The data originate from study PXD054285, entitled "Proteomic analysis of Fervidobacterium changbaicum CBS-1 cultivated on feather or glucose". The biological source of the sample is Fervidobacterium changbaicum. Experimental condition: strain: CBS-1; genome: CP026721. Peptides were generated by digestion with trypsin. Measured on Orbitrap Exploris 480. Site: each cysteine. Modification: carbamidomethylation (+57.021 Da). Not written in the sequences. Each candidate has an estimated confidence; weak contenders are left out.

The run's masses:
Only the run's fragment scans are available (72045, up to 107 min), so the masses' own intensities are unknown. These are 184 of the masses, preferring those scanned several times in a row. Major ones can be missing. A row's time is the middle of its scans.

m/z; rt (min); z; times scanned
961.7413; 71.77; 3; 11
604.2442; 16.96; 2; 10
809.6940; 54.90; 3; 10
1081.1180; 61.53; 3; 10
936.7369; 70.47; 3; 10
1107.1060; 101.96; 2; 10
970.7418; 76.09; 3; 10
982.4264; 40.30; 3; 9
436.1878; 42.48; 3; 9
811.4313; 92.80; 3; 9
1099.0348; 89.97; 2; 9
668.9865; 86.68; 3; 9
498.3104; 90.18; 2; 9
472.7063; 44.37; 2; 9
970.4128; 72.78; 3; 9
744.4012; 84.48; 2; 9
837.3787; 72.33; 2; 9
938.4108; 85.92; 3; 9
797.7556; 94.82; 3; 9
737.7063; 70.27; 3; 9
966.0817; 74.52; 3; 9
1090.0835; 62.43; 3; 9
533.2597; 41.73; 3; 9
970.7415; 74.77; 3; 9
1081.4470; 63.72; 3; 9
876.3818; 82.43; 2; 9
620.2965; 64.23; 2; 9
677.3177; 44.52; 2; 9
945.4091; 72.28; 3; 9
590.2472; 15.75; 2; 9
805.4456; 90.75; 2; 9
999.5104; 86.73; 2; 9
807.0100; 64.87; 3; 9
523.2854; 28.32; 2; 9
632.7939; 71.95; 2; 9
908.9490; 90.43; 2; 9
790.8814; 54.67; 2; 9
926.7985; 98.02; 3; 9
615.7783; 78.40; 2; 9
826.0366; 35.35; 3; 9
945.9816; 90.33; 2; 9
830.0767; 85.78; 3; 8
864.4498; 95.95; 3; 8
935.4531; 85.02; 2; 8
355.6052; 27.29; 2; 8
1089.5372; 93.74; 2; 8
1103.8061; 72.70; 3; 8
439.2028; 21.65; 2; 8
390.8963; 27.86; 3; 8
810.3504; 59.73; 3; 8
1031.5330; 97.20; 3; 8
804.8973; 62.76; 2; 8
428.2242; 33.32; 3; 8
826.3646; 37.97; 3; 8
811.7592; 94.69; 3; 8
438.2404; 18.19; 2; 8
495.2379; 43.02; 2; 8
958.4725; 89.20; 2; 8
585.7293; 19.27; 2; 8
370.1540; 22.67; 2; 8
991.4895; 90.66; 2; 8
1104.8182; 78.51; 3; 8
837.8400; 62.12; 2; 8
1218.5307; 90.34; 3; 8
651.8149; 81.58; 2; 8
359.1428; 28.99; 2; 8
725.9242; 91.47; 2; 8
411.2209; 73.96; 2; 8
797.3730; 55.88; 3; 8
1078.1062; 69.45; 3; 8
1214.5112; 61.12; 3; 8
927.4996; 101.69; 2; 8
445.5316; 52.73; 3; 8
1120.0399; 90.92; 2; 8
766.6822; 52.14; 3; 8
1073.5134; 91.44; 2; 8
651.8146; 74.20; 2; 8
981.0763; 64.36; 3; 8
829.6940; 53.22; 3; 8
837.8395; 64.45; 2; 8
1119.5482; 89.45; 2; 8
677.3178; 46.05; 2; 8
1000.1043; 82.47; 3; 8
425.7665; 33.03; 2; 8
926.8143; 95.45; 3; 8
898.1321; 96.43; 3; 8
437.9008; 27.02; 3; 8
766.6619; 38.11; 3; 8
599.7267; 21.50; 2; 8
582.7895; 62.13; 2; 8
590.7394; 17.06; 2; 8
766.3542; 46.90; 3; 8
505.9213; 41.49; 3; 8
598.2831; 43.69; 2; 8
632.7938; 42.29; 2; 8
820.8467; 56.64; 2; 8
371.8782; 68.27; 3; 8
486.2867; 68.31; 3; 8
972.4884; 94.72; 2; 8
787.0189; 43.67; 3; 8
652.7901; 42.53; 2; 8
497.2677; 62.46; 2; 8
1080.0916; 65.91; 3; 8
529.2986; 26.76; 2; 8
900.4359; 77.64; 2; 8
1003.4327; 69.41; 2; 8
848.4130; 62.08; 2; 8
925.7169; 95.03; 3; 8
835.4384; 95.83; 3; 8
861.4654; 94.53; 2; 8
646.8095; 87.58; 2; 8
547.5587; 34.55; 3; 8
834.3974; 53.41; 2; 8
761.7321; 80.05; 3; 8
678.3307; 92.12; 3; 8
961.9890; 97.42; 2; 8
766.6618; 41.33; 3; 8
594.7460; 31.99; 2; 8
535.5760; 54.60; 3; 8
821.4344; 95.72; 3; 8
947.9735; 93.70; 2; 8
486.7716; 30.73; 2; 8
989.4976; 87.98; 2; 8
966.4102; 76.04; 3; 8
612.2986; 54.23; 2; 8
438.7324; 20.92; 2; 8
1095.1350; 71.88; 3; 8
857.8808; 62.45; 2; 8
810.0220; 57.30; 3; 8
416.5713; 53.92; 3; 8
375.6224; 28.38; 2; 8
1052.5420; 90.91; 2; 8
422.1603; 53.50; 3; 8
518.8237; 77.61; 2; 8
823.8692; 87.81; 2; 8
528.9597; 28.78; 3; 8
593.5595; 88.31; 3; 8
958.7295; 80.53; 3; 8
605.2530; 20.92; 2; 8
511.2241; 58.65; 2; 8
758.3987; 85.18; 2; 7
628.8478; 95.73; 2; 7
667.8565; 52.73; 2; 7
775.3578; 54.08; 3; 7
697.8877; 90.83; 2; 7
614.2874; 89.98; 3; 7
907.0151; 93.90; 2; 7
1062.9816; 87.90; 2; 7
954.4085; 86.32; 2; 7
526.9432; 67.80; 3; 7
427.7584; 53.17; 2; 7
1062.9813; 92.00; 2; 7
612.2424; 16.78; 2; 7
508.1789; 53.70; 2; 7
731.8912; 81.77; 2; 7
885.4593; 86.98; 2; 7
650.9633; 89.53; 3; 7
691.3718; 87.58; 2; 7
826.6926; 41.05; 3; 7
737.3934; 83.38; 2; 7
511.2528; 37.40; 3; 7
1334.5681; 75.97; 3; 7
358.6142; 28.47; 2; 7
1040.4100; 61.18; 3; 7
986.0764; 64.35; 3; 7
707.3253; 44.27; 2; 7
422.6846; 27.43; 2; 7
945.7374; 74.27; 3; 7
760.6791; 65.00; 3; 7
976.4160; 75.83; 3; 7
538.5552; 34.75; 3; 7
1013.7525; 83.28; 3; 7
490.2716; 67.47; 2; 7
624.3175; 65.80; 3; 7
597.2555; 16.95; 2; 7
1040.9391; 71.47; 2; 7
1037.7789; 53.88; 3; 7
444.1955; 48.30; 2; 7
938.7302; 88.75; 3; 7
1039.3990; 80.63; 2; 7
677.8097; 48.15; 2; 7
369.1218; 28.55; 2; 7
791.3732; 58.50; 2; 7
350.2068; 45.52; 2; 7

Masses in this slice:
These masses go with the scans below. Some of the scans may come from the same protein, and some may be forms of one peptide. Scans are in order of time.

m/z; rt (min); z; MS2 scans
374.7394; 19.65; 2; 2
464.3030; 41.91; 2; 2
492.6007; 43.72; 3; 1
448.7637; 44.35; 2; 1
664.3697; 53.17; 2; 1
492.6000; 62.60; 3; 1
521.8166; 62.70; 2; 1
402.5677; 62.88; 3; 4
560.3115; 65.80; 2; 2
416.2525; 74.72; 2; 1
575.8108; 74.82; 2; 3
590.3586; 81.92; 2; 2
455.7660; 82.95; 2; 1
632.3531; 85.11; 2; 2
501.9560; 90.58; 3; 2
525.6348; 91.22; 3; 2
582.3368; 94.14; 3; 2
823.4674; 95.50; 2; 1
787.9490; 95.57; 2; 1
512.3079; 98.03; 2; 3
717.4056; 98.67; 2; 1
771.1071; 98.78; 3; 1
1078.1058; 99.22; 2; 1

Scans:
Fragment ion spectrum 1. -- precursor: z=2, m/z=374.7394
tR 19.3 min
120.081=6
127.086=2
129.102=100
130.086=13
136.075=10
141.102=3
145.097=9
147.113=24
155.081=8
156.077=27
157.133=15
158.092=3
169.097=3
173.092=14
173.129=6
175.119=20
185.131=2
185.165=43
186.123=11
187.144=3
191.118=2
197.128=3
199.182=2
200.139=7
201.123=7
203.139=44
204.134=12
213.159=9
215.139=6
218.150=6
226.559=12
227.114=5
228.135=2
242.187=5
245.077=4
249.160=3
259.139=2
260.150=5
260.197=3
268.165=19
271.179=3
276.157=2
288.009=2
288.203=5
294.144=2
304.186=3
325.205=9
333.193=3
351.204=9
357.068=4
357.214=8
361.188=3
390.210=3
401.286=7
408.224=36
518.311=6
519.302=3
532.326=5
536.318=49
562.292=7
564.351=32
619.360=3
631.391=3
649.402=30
Ranking:
- VLKGFGK (0.99)
From: ABC transporter substrate-binding protein (CBS1_09695, A0ABX5QTY2)
Assigned peaks: y1 147.113, y2 204.134, y3 351.204, y4 408.224, y5 536.318, y6 649.402, y6(2+) 325.205, b2 213.159, y1-H2O 129.102, y1-NH3 130.086, y2-H2O 186.123, y3-H2O 333.193, y4-H2O 390.210, y5-NH3(2+) 260.150, a2 185.165, F immonium 120.081

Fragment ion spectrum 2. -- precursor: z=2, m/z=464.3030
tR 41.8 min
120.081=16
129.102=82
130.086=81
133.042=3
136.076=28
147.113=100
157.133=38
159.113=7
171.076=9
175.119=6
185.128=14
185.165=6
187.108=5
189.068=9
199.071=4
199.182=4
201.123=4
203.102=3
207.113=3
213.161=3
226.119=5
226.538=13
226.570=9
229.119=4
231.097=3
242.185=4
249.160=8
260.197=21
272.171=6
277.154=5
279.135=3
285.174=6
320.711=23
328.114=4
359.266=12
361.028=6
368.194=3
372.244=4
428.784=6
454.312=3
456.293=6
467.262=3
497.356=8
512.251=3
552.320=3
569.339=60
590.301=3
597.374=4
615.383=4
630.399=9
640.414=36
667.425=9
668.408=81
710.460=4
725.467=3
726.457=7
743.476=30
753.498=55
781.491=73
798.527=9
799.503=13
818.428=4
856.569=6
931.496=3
Ranking:
- ALIRDVLK (0.99)
From: ABC transporter substrate-binding protein (CBS1_09695, A0ABX5QTY2)
Assigned peaks: y1 147.113, y2 260.197, y3 359.266, y5 630.399, y6 743.476, y6(2+) 372.244, y7 856.569, y7(2+) 428.784, b2 185.128, b4 454.312, b5 569.339, b5(2+) 285.174, b6 668.408, b7 781.491, y1-H2O 129.102, y1-NH3 130.086, y2-H2O 242.185, y6-H2O 725.467, y6-NH3 726.457, b5-NH3 552.320, a2 157.133, a6 640.414, a7 753.498, internal VL-CO 185.165, internal VL 213.161

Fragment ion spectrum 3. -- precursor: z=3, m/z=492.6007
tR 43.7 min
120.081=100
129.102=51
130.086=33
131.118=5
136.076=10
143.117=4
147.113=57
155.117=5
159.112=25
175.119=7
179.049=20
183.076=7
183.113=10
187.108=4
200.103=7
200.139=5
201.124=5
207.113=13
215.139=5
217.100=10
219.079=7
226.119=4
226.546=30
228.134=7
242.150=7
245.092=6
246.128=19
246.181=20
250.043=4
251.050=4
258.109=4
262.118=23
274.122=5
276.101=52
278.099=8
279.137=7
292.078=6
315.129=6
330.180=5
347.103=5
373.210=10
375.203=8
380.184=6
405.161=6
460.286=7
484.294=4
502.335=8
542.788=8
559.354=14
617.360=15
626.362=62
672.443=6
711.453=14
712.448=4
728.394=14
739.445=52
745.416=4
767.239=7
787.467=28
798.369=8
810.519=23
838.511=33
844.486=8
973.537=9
Ranking:
- FNLQEVQN(deam)NLKK (0.95)
From: ABC transporter substrate-binding protein (CBS1_09695, A0ABX5QTY2)
Assigned peaks: y1 147.113, y4 502.335, y5 617.360, y6 745.416, y6(2+) 373.210, y7 844.486, y8 973.537, b2 262.118, b3 375.203, y1-H2O 129.102, y1-NH3 130.086, y6-NH3 728.394, y9-NH3(2+) 542.788, b2-NH3 245.092, F immonium 120.081

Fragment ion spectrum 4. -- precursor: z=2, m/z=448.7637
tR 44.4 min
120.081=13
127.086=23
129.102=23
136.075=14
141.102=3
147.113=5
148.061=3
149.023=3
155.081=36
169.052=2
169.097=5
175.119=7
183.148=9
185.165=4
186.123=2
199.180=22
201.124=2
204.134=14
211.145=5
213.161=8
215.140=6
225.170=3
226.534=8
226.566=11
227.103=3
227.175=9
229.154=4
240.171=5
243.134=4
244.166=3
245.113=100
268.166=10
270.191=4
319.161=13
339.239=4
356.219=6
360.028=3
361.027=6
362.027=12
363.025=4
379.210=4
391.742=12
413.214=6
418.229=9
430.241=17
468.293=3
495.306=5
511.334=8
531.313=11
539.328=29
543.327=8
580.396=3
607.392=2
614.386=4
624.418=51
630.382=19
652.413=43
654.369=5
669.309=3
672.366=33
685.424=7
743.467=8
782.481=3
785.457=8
Ranking:
- RIPTALPE (0.95)
From: ABC transporter substrate-binding protein (CBS1_09695, A0ABX5QTY2)
Assigned peaks: y1 148.061, y2 245.113, b2 270.191, b4 468.293, b5 539.328, b6 652.413, y2-H2O 227.103, a5 511.334, a6 624.418

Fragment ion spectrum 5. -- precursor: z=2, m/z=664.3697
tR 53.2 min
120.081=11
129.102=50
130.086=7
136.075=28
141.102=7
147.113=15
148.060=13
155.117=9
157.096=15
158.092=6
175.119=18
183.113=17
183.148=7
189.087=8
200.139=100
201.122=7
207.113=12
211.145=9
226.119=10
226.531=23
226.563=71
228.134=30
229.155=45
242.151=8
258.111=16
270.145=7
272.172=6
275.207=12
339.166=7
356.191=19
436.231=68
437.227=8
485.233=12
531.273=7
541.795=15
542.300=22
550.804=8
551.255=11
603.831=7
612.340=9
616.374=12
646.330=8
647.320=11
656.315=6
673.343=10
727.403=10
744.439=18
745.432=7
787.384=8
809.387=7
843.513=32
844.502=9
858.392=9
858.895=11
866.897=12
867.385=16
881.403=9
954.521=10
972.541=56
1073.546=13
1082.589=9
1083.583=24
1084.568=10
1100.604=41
Ranking:
- NLQEVQNNLKK (0.99)
From: ABC transporter substrate-binding protein (CBS1_09695, A0ABX5QTY2)
Assigned peaks: y1 147.113, y2 275.207, y5 616.374, y6 744.439, y7 843.513, y8 972.541, y9 1100.604, y9(2+) 550.804, b2 228.134, b3 356.191, b4 485.233, y1-H2O 129.102, y1-NH3 130.086, y6-NH3 727.403, y8-H2O 954.521, y9-H2O 1082.589, y9-NH3 1083.583, y9-H2O(2+) 541.795, y9-NH3(2+) 542.300, b3-NH3 339.166, b7-NH3 809.387, a2 200.139, internal LQ 242.151

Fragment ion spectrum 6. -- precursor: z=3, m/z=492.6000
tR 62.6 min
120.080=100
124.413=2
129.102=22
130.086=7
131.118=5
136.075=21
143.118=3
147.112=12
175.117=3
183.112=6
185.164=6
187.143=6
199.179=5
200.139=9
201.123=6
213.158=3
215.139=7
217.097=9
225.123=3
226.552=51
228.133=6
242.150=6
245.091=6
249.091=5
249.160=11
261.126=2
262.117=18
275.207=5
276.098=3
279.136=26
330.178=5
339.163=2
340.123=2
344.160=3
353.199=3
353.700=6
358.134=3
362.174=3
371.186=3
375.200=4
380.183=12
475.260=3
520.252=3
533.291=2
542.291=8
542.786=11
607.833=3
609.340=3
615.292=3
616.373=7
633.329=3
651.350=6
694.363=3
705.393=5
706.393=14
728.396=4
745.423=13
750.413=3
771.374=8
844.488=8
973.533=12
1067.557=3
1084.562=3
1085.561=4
Same precursor as scan 3, but 19 min later. A modification may sit on another residue here, which would move the fragments between the two sites. Shared peaks include scan 3's b2, b3, y1, y6, y7 and y8.
Ranking:
- FNLQEVQ(deam)NNLKK (0.90)
From: ABC transporter substrate-binding protein (CBS1_09695, A0ABX5QTY2)
Assigned peaks: y1 147.112, y2 275.207, y5 616.373, y6 745.423, y7 844.488, y8 973.533, y10(2+) 607.833, b2 262.117, b3 375.200, y1-H2O 129.102, y1-NH3 130.086, y6-NH3 728.396, y9-NH3 1084.562, y9-H2O(2+) 542.291, y9-NH3(2+) 542.786, b2-NH3 245.091, internal NL-CO 200.139, internal NL 228.133, internal LQ 242.150, internal Q(deam)NN 358.134, F immonium 120.080

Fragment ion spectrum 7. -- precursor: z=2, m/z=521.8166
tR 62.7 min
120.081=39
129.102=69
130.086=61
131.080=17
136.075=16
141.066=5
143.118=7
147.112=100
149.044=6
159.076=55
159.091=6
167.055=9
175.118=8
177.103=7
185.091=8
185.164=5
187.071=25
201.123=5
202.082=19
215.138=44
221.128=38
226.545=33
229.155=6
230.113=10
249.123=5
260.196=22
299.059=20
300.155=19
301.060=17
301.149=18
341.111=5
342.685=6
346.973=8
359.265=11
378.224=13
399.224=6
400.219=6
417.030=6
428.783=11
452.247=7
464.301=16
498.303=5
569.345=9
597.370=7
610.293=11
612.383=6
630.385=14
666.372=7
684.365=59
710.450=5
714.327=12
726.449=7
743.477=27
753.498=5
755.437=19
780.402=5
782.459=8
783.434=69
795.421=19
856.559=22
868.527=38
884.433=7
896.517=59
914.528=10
Against scan 2, the neutral mass is about 115.03 Da heavier. The peaks in common include that scan's y1, y2, y3, y6, y7 and y7(2+). Moved by the same mass, divided by the ion's charge: that scan's b2 to 300.155 (b3 here), b5 to 684.365 (b6 here), b5(2+) to 342.685 (b6(2+) here), b6 to 783.434 (b7 here), b7 to 896.517 (b8 here).
Ranking:
- DALIRDVLK (0.99)
From: ABC transporter substrate-binding protein (CBS1_09695, A0ABX5QTY2)
Assigned peaks: y1 147.112, y2 260.196, y3 359.265, y6 743.477, y7 856.559, y7(2+) 428.783, y8(2+) 464.301, b2 187.071, b3 300.155, b6 684.365, b6(2+) 342.685, b7 783.434, b8 896.517, y1-H2O 129.102, y1-NH3 130.086, y5-H2O 612.383, y6-NH3 726.449, a2 159.076, a7 755.437, a8 868.527, internal LIRD 498.303

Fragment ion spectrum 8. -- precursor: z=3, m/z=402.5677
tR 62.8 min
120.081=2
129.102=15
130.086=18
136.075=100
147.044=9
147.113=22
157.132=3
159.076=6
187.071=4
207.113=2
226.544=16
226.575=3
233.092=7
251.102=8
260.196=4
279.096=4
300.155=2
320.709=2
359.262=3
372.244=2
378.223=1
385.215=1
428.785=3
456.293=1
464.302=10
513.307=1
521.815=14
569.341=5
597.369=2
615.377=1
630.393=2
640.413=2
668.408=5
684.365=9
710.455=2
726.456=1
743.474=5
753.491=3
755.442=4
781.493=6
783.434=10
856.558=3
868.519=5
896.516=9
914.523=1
Against scan 7, the neutral mass is about 163.06 Da heavier. The peaks in common include that scan's y1, y2, y3, y6, y7, y7(2+) and y8(2+).
Ranking:
- YDALIRDVLK (0.99)
From: ABC transporter substrate-binding protein (CBS1_09695, A0ABX5QTY2)
Assigned peaks: y1 147.113, y2 260.196, y3 359.262, y5 630.393, y6 743.474, y6(2+) 372.244, y7 856.558, y7(2+) 428.785, y8(2+) 464.302, y9(2+) 521.815, b2 279.096, y1-H2O 129.102, y1-NH3 130.086, y6-NH3 726.456, y9-NH3(2+) 513.307, a2 251.102, internal DA-CO 159.076, internal DA 187.071, internal DAL 300.155, Y immonium 136.075

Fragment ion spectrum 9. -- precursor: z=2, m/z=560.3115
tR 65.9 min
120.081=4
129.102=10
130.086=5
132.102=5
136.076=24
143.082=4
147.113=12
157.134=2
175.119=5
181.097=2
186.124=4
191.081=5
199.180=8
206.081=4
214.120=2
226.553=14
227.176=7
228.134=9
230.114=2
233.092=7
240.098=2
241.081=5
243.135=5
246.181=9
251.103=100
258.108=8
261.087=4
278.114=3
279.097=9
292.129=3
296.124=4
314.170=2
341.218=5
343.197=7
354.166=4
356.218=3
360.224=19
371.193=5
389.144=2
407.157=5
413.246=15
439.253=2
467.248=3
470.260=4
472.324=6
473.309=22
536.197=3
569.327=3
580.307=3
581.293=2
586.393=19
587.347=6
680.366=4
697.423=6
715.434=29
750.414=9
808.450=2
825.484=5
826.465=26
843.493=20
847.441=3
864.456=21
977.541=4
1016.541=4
Ranking:
- AAINYDALIR (0.90)
From: ABC transporter substrate-binding protein (CBS1_09695, A0ABX5QTY2)
Assigned peaks: y1 175.119, y4 472.324, y5 587.347, y6 750.414, y7 864.456, y8 977.541, b2 143.082, Y immonium 136.076

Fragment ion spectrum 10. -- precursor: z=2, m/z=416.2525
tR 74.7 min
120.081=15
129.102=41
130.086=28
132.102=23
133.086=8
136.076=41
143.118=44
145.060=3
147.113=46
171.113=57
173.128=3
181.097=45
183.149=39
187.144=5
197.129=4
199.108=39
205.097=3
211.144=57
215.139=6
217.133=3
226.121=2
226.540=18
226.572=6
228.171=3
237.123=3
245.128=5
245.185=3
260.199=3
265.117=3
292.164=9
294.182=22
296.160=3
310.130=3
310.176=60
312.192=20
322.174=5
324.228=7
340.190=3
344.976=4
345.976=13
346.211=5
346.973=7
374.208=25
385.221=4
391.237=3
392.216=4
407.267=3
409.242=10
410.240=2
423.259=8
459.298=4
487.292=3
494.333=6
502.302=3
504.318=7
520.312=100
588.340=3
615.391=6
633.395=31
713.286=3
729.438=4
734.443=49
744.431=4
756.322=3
Ranking:
- PTLPLYK (0.99)
From: ABC transporter substrate-binding protein (CBS1_09695, A0ABX5QTY2)
Assigned peaks: y1 147.113, y2 310.176, y3 423.259, y4 520.312, y5 633.395, y6 734.443, b2 199.108, b3 312.192, b4 409.242, y1-H2O 129.102, y1-NH3 130.086, y2-H2O 292.164, y4-H2O 502.302, b2-H2O 181.097, b3-H2O 294.182, b4-H2O 391.237, b5-H2O 504.318, a2 171.113, internal LP-CO 183.149, internal TL-CO 187.144, internal TL-H2O 197.129, internal LP 211.144, internal TL 215.139, internal LPL 324.228, internal PLY 374.208, internal LPLY 487.292, Y immonium 136.076

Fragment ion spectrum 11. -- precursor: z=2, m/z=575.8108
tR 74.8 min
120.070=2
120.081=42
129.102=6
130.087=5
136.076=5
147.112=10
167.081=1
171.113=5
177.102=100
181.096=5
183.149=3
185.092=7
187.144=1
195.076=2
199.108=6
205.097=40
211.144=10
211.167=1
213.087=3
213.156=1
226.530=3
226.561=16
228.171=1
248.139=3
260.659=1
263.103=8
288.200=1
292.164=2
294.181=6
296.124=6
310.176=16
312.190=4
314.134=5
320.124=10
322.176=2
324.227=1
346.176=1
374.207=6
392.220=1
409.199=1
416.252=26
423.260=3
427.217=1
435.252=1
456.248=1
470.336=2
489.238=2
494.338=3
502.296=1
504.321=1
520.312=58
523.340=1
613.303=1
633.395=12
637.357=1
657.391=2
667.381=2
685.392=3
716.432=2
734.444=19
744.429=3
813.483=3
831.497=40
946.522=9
Relative to scan 10, the neutral mass is about 319.12 Da heavier. Recurring here: scan 10's y1, y2, y3, y4, y5 and y6.
Ranking:
- GFDPTLPLYK (0.99)
From: ABC transporter substrate-binding protein (CBS1_09695, A0ABX5QTY2)
Assigned peaks: y1 147.112, y2 310.176, y3 423.260, y4 520.312, y5 633.395, y6 734.444, y7 831.497, y7(2+) 416.252, y8 946.522, b2 205.097, b3 320.124, y1-H2O 129.102, y1-NH3 130.087, y2-H2O 292.164, y6-H2O 716.432, y7-H2O 813.483, b6-H2O 613.303, a2 177.102, internal PT-CO 171.113, internal PT-H2O 181.096, internal LP-CO 183.149, internal DP-CO 185.092, internal PT 199.108, internal LP 211.144, internal DP 213.087, internal FD 263.103, internal PTL-H2O 294.181, internal DPT-H2O 296.124, internal PTL 312.190, internal DPT 314.134, internal LPL 324.227, internal PLY 374.207, internal DPTL 427.217, internal PTLPLY 685.392, F immonium 120.081, Y immonium 136.076

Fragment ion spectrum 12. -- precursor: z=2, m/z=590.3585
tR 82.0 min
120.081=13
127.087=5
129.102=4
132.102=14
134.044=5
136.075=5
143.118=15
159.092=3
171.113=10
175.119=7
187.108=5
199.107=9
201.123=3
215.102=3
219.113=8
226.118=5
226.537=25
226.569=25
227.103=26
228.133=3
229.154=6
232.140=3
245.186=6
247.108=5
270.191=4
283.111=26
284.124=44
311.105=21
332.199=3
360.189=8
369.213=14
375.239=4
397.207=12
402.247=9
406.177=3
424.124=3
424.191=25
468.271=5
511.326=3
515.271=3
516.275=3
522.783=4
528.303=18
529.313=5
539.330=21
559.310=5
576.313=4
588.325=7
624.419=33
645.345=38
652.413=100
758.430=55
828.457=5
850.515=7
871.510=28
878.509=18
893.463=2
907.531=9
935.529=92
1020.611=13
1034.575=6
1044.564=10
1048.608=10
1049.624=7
Relative to scan 4, the neutral mass is about 283.19 Da heavier. Shared peaks include that scan's b2, b5 and b6. Shifted by that mass: scan 4's y2 to 528.303 (y5 here).
Ranking:
- RIPTALPEGLL (0.99)
From: ABC transporter substrate-binding protein (CBS1_09695, A0ABX5QTY2)
Assigned peaks: y1 132.102, y2 245.186, y5 528.303, b2 270.191, b5 539.330, b6 652.413, b7(2+) 375.239, b8 878.509, b9 935.529, b9(2+) 468.271, b10 1048.608, a6 624.419, a8 850.515, a9 907.531, internal PEG 284.124, internal LPEG 397.207

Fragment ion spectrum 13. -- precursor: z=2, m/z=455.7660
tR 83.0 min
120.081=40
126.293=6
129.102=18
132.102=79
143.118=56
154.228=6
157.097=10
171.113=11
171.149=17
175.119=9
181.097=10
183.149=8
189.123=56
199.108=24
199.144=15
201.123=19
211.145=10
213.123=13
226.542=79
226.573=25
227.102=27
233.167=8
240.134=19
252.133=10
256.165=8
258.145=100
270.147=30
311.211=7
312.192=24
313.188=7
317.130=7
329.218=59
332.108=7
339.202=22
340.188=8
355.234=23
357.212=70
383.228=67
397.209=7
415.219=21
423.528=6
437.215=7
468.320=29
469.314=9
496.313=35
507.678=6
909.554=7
Ranking:
- IPTALPEGL (0.99)
From: ABC transporter substrate-binding protein (CBS1_09695, A0ABX5QTY2)
Assigned peaks: y1 132.102, y2 189.123, y4 415.219, b2 211.145, b3 312.192, b4 383.228, b5 496.313, y2-H2O 171.113, y4-H2O 397.209, a2 183.149, a4 355.234, a5 468.320, internal PTA-H2O 252.133, internal PTA 270.147, internal LPE 340.188

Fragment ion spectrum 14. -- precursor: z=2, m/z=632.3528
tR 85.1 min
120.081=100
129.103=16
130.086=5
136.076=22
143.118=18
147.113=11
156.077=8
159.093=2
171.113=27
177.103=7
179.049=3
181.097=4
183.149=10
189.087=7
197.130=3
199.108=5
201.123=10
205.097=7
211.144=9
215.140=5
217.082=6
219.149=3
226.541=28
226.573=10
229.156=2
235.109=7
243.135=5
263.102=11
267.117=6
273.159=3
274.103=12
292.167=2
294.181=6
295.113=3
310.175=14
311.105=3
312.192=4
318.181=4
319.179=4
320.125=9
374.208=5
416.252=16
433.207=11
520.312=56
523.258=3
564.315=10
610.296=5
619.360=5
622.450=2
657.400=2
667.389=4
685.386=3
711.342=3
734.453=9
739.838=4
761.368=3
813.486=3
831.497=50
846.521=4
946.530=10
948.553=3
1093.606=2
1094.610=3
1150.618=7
Compared with scan 11, this peptide measures about 113.08 Da heavier. Recurring here: that scan's y1, y2, y4, y6, y7, y7(2+) and y8. Moved by the same mass: scan 11's b2 to 318.181 (b3 here), b3 to 433.207 (b4 here).
Ranking:
- LGFDPTLPLYK (0.99)
From: ABC transporter substrate-binding protein (CBS1_09695, A0ABX5QTY2)
Assigned peaks: y1 147.113, y2 310.175, y4 520.312, y6 734.453, y7 831.497, y7(2+) 416.252, y8 946.530, y9 1093.606, y10 1150.618, b2 171.113, b3 318.181, b4 433.207, y1-H2O 129.103, y1-NH3 130.086, y2-H2O 292.167, y7-H2O 813.486, a2 143.118, internal GF-CO 177.103, internal PT-H2O 181.097, internal LP-CO 183.149, internal TL-H2O 197.130, internal PT 199.108, internal GF 205.097, internal LP 211.144, internal TL 215.140, internal FD-CO 235.109, internal FD 263.102, internal PTL-H2O 294.181, internal PTL 312.192, internal GFD 320.125, internal PLY 374.208, F immonium 120.081, Y immonium 136.076, y9+i 1094.610

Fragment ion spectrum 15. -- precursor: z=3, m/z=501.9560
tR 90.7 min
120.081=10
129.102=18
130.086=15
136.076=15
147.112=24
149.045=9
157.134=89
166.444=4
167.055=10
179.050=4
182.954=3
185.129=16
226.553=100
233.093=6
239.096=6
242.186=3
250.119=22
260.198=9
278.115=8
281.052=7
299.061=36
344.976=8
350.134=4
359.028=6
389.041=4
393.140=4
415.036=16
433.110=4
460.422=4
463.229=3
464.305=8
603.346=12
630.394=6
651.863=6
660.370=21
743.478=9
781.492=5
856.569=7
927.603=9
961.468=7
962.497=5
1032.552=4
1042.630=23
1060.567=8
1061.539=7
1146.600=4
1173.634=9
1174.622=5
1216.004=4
Compared with scan 8, this peptide measures about 298.16 Da heavier. Shared peaks include scan 8's y1, y2, y5, y6, y7 and y8(2+).
Ranking:
- AINYDALIRDVLK (0.99)
From: ABC transporter substrate-binding protein (CBS1_09695, A0ABX5QTY2)
Assigned peaks: y1 147.112, y2 260.198, y5 630.394, y6 743.478, y7 856.569, y8 927.603, y8(2+) 464.305, y9 1042.630, y10(2+) 603.346, y11(2+) 660.370, b2 185.129, y1-H2O 129.102, y1-NH3 130.086, y2-H2O 242.186, y11-NH3(2+) 651.863, a2 157.134, internal NY-CO 250.119, internal NY 278.115, internal YDA 350.134, internal NYD 393.140, Y immonium 136.076

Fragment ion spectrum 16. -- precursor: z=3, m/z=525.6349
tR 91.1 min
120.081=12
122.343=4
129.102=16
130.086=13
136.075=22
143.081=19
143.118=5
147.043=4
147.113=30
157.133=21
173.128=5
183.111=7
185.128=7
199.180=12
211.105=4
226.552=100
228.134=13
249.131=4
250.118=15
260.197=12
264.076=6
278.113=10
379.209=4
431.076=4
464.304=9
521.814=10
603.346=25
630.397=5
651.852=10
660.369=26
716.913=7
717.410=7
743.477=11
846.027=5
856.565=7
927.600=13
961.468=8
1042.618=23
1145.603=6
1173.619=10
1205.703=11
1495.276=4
Compared with scan 15, this peptide measures about 71.04 Da heavier. The peaks in common include that scan's y5, y6, y7, y8, y8(2+), y9, y10(2+) and y11(2+).
Ranking:
- AAINYDALIRDVLK (0.99)
From: ABC transporter substrate-binding protein (CBS1_09695, A0ABX5QTY2)
Assigned peaks: y1 147.113, y2 260.197, y5 630.397, y6 743.477, y7 856.565, y8 927.600, y8(2+) 464.304, y9 1042.618, y9(2+) 521.814, y10 1205.703, y10(2+) 603.346, y11(2+) 660.369, y12(2+) 716.913, b2 143.081, y1-H2O 129.102, y1-NH3 130.086, y11-NH3(2+) 651.852, internal AI-CO 157.133, internal AI 185.128, internal IN 228.134, internal NY-CO 250.118, internal NY 278.113, Y immonium 136.075, y12(2+)+i 717.410

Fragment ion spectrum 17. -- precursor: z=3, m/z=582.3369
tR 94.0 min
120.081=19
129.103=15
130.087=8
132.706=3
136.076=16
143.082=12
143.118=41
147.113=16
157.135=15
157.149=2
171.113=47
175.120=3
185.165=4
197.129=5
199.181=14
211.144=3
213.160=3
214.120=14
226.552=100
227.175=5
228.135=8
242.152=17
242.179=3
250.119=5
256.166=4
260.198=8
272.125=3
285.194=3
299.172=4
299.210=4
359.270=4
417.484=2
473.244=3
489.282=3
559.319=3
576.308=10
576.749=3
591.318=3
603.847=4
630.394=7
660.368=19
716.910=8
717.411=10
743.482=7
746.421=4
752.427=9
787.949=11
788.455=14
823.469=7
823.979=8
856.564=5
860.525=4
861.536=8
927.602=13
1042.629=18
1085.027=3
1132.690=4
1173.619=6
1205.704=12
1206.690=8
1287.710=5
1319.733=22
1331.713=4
Against scan 16, this peptide measures about 170.11 Da heavier. The peaks in common include that scan's y5, y6, y7, y8, y9, y10, y11(2+) and y12(2+).
Ranking:
- VAAAINYDALIRDVLK (0.99)
From: ABC transporter substrate-binding protein (CBS1_09695, A0ABX5QTY2)
Assigned peaks: y1 147.113, y2 260.198, y3 359.270, y5 630.394, y6 743.482, y7 856.564, y8 927.602, y9 1042.629, y10 1205.704, y11 1319.733, y11(2+) 660.368, y12(2+) 716.910, y13(2+) 752.427, y14(2+) 787.949, y15(2+) 823.469, b2 171.113, b3 242.152, y1-H2O 129.103, y1-NH3 130.087, a2 143.118, internal AA 143.082, internal VL-CO 185.165, internal LI-CO 199.181, internal VL 213.160, internal AAA 214.120, internal LI 227.175, internal IN 228.135, internal AAI 256.166, internal AIN 299.172, Y immonium 136.076, y12(2+)+i 717.411, y14(2+)+i 788.455

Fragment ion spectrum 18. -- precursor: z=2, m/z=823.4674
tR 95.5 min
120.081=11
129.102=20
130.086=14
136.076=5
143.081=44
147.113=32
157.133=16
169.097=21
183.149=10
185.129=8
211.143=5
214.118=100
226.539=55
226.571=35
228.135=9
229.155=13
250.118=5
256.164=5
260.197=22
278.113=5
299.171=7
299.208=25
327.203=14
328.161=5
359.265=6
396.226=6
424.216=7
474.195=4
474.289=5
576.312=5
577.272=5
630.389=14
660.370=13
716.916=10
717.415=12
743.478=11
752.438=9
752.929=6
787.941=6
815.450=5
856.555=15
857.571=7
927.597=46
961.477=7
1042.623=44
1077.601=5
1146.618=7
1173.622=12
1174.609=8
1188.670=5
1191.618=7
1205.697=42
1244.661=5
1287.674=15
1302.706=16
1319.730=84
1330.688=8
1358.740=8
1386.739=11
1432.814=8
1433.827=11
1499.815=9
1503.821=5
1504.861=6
Compared with scan 16, the neutral mass is about 71.04 Da heavier. Shared peaks include scan 16's y5, y6, y7, y8, y9, y10, y11(2+) and y12(2+).
Ranking:
- AAAINYDALIRDVLK (0.99)
From: ABC transporter substrate-binding protein (CBS1_09695, A0ABX5QTY2)
Assigned peaks: y1 147.113, y2 260.197, y3 359.265, y4 474.289, y5 630.389, y6 743.478, y7 856.555, y8 927.597, y9 1042.623, y10 1205.697, y11 1319.730, y11(2+) 660.370, y12 1432.814, y12(2+) 716.916, y13(2+) 752.438, y14(2+) 787.941, b2 143.081, b3 214.118, b4 327.203, b12 1287.674, b13 1386.739, b14 1499.815, y1-H2O 129.102, y1-NH3 130.086, y10-NH3 1188.670, y11-NH3 1302.706, b5-NH3 424.216, a4 299.208, a13 1358.740, internal AI-CO 157.133, internal AI 185.129, internal IN 228.135, internal NY-CO 250.118, internal AAI 256.164, internal NY 278.113, internal AIN 299.171, Y immonium 136.076, y12(2+)+i 717.415, y12+i 1433.827

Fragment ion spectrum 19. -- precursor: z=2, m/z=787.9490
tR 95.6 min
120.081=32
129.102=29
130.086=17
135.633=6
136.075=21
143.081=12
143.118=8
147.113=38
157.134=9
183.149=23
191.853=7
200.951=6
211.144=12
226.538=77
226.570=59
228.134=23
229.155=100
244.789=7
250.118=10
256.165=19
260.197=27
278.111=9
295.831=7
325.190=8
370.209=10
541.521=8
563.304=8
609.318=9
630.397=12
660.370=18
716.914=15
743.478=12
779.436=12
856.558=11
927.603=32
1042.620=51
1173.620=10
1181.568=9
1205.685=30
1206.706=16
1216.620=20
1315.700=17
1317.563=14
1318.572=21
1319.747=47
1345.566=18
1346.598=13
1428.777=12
The same neutral mass as scan 16, in a different charge state, but 4 min later. Shared peaks include that scan's y5, y6, y7, y8, y9, y10, y11(2+) and y12(2+).
Ranking:
- AAINYDALIRDVLK (0.99)
From: ABC transporter substrate-binding protein (CBS1_09695, A0ABX5QTY2)
Assigned peaks: y1 147.113, y2 260.197, y5 630.397, y6 743.478, y7 856.558, y8 927.603, y9 1042.620, y10 1205.685, y11 1319.747, y11(2+) 660.370, y12(2+) 716.914, b2 143.081, b3 256.165, b4 370.209, b11 1216.620, b12 1315.700, b13 1428.777, y1-H2O 129.102, y1-NH3 130.086, precursor-NH3(2+) 779.436, internal IN 228.134, internal NY-CO 250.118, internal NY 278.111, Y immonium 136.075

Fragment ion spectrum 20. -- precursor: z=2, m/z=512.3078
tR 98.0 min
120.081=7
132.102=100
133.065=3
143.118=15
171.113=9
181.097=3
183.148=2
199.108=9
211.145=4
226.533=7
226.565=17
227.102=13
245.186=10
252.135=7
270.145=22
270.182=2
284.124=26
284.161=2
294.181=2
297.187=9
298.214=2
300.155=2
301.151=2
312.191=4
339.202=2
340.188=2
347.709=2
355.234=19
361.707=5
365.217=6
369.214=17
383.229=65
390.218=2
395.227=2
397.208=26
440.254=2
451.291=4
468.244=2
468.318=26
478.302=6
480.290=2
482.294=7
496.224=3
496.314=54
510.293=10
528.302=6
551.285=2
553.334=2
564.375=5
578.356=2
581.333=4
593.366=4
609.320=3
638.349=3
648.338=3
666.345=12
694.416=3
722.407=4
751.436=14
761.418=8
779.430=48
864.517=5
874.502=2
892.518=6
Relative to scan 13, the neutral mass is about 113.08 Da heavier. Recurring here: that scan's b2, b3, b4, b5 and y1. Shifted by that mass: scan 13's y4 to 528.302 (y5 here).
Ranking:
- IPTALPEGLL (0.98)
From: ABC transporter substrate-binding protein (CBS1_09695, A0ABX5QTY2)
Assigned peaks: y1 132.102, y2 245.186, y5 528.302, b2 211.145, b3 312.191, b4 383.229, b5 496.314, b6 593.366, b7 722.407, b8 779.430, b9 892.518, y5-H2O 510.293, y7-H2O 694.416, b3-H2O 294.181, b4-H2O 365.217, b5-H2O 478.302, b8-H2O 761.418, b9-H2O 874.502, a2 183.148, a4 355.234, a5 468.318, a8 751.436, a9 864.517, internal GL-CO 143.118, internal GL 171.113, internal PT-H2O 181.097, internal PT 199.108, internal PE 227.102, internal PTA-H2O 252.135, internal PTA 270.145, internal PEG 284.124, internal EGL 300.155, internal LPE 340.188, internal LPEG 397.208, internal PTALPE 609.320

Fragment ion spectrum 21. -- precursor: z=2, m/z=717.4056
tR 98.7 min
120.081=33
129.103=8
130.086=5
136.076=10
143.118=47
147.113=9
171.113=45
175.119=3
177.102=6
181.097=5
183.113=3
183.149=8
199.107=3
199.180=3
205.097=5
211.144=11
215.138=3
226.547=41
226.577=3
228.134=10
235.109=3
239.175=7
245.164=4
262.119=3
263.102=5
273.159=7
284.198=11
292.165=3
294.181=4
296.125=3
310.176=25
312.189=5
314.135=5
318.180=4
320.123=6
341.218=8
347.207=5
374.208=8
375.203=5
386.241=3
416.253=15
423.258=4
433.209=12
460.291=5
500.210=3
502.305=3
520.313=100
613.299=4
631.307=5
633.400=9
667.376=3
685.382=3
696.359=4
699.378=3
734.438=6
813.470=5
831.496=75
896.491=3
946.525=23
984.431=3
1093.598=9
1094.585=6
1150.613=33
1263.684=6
Compared with scan 14, the neutral mass is about 170.11 Da heavier. The peaks in common include scan 14's y2, y4, y6, y7, y7(2+), y8, y9 and y10. Shifted by that mass: scan 14's b2 to 341.218 (b4 here).
Ranking:
- GLLGFDPTLPLYK (0.99)
From: ABC transporter substrate-binding protein (CBS1_09695, A0ABX5QTY2)
Assigned peaks: y1 147.113, y2 310.176, y3 423.258, y4 520.313, y5 633.400, y6 734.438, y7 831.496, y7(2+) 416.253, y8 946.525, y9 1093.598, y10 1150.613, y11 1263.684, b2 171.113, b3 284.198, b4 341.218, y1-H2O 129.103, y1-NH3 130.086, y2-H2O 292.165, y4-H2O 502.305, b9-H2O 896.491, a2 143.118, internal GF-CO 177.102, internal PT-H2O 181.097, internal LP-CO 183.149, internal PT 199.107, internal GF 205.097, internal LP 211.144, internal TL 215.138, internal FD-CO 235.109, internal FD 263.102, internal DPT-H2O 296.125, internal DPT 314.135, internal LGF 318.180, internal GFD 320.123, internal PLY 374.208, internal LGFD 433.209, F immonium 120.081, Y immonium 136.076

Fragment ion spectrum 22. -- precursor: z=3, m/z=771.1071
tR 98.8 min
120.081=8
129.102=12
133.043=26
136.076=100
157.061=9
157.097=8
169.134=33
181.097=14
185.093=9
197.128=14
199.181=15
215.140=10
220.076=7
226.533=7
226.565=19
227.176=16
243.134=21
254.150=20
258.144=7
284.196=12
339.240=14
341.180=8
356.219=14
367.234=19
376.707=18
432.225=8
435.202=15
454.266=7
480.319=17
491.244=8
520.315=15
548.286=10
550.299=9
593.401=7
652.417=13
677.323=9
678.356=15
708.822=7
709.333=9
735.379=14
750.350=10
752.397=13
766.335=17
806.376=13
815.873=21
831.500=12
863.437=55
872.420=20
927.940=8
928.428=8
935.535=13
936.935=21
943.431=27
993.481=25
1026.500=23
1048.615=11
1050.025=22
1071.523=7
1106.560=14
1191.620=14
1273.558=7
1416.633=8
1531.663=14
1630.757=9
Relative to scan 21, the neutral mass is about 877.50 Da heavier. Shared peaks include that scan's y4 and y7. Shifted by that mass: that scan's b2 to 1048.615 (b10 here).
Ranking:
- RIPTALPEGLLGFDPTLPLYK (0.90)
From: ABC transporter substrate-binding protein (CBS1_09695, A0ABX5QTY2)
Assigned peaks: y4 520.315, y7 831.500, b6 652.417, b9 935.535, b10 1048.615, y1-H2O 129.102, F immonium 120.081, Y immonium 136.076

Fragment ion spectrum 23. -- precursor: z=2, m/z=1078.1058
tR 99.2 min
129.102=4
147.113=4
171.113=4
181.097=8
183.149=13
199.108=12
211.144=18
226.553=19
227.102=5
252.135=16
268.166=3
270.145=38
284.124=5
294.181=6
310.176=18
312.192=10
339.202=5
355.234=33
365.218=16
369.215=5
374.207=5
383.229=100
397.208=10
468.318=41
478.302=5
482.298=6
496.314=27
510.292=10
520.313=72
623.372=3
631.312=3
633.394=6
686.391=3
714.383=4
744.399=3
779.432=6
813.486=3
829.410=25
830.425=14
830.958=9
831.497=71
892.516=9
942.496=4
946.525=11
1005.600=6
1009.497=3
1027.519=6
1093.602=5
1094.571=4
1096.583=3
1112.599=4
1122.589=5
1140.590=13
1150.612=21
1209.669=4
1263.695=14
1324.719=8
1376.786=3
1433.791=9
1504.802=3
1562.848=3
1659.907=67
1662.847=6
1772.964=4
Against scan 22, the neutral mass is about 156.10 Da lighter. Recurring here: scan 22's y4 and y7. Shifted by that mass: that scan's b6 to 496.314 (b5 here), b9 to 779.432 (b8 here), b10 to 892.516 (b9 here).
Ranking:
- IPTALPEGLLGFDPTLPLYK (0.99)
From: ABC transporter substrate-binding protein (CBS1_09695, A0ABX5QTY2)
Assigned peaks: y1 147.113, y2 310.176, y4 520.313, y5 633.394, y7 831.497, y8 946.525, y9 1093.602, y10 1150.612, y11 1263.695, y12 1376.786, y13 1433.791, y14 1562.848, y15 1659.907, y16 1772.964, b2 211.144, b3 312.192, b4 383.229, b5 496.314, b8 779.432, b9 892.516, b10 1005.600, b13 1324.719, y1-H2O 129.102, y7-H2O 813.486, b3-H2O 294.181, b4-H2O 365.218, b5-H2O 478.302, b15-H2O 1504.802, a2 183.149, a4 355.234, a5 468.318, internal GL 171.113, internal PT-H2O 181.097, internal PT 199.108, internal PE 227.102, internal PTA-H2O 252.135, internal PTA 270.145, internal PEG 284.124, internal PLY 374.207, internal LPEG 397.208, internal PEGLL 510.292

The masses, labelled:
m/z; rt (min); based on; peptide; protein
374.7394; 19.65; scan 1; VLKGFGK; ABC transporter substrate-binding protein (A0ABX5QTY2)
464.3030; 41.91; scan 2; ALIRDVLK; ABC transporter substrate-binding protein (A0ABX5QTY2)
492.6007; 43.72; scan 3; FNLQEVQN(deam)NLKK; ABC transporter substrate-binding protein (A0ABX5QTY2)
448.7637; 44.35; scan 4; RIPTALPE; ABC transporter substrate-binding protein (A0ABX5QTY2)
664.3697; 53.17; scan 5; NLQEVQNNLKK; ABC transporter substrate-binding protein (A0ABX5QTY2)
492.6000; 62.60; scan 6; FNLQEVQ(deam)NNLKK; ABC transporter substrate-binding protein (A0ABX5QTY2)
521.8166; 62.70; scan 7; DALIRDVLK; ABC transporter substrate-binding protein (A0ABX5QTY2)
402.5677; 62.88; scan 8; YDALIRDVLK; ABC transporter substrate-binding protein (A0ABX5QTY2)
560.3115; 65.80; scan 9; AAINYDALIR; ABC transporter substrate-binding protein (A0ABX5QTY2)
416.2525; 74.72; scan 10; PTLPLYK; ABC transporter substrate-binding protein (A0ABX5QTY2)
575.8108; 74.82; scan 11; GFDPTLPLYK; ABC transporter substrate-binding protein (A0ABX5QTY2)
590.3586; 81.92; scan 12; RIPTALPEGLL; ABC transporter substrate-binding protein (A0ABX5QTY2)
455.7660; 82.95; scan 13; IPTALPEGL; ABC transporter substrate-binding protein (A0ABX5QTY2)
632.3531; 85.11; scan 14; LGFDPTLPLYK; ABC transporter substrate-binding protein (A0ABX5QTY2)
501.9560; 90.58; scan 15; AINYDALIRDVLK; ABC transporter substrate-binding protein (A0ABX5QTY2)
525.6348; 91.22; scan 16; AAINYDALIRDVLK; ABC transporter substrate-binding protein (A0ABX5QTY2)
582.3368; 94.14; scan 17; VAAAINYDALIRDVLK; ABC transporter substrate-binding protein (A0ABX5QTY2)
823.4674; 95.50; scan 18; AAAINYDALIRDVLK; ABC transporter substrate-binding protein (A0ABX5QTY2)
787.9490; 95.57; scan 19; AAINYDALIRDVLK; ABC transporter substrate-binding protein (A0ABX5QTY2)
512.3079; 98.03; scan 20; IPTALPEGLL; ABC transporter substrate-binding protein (A0ABX5QTY2)
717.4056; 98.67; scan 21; GLLGFDPTLPLYK; ABC transporter substrate-binding protein (A0ABX5QTY2)
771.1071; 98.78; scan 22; RIPTALPEGLLGFDPTLPLYK; ABC transporter substrate-binding protein (A0ABX5QTY2)
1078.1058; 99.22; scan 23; IPTALPEGLLGFDPTLPLYK; ABC transporter substrate-binding protein (A0ABX5QTY2)

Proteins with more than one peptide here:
- Scans 1, 2, 3, 4, 5, 6, 7, 8, 9, 10, 11, 12, 13, 14, 15, 16, 17, 18, 19, 20, 21, 22 and 23: 21 peptides of ABC transporter substrate-binding protein (CBS1_09695, A0ABX5QTY2). These scans cover residues 378-430 of its 616 residues.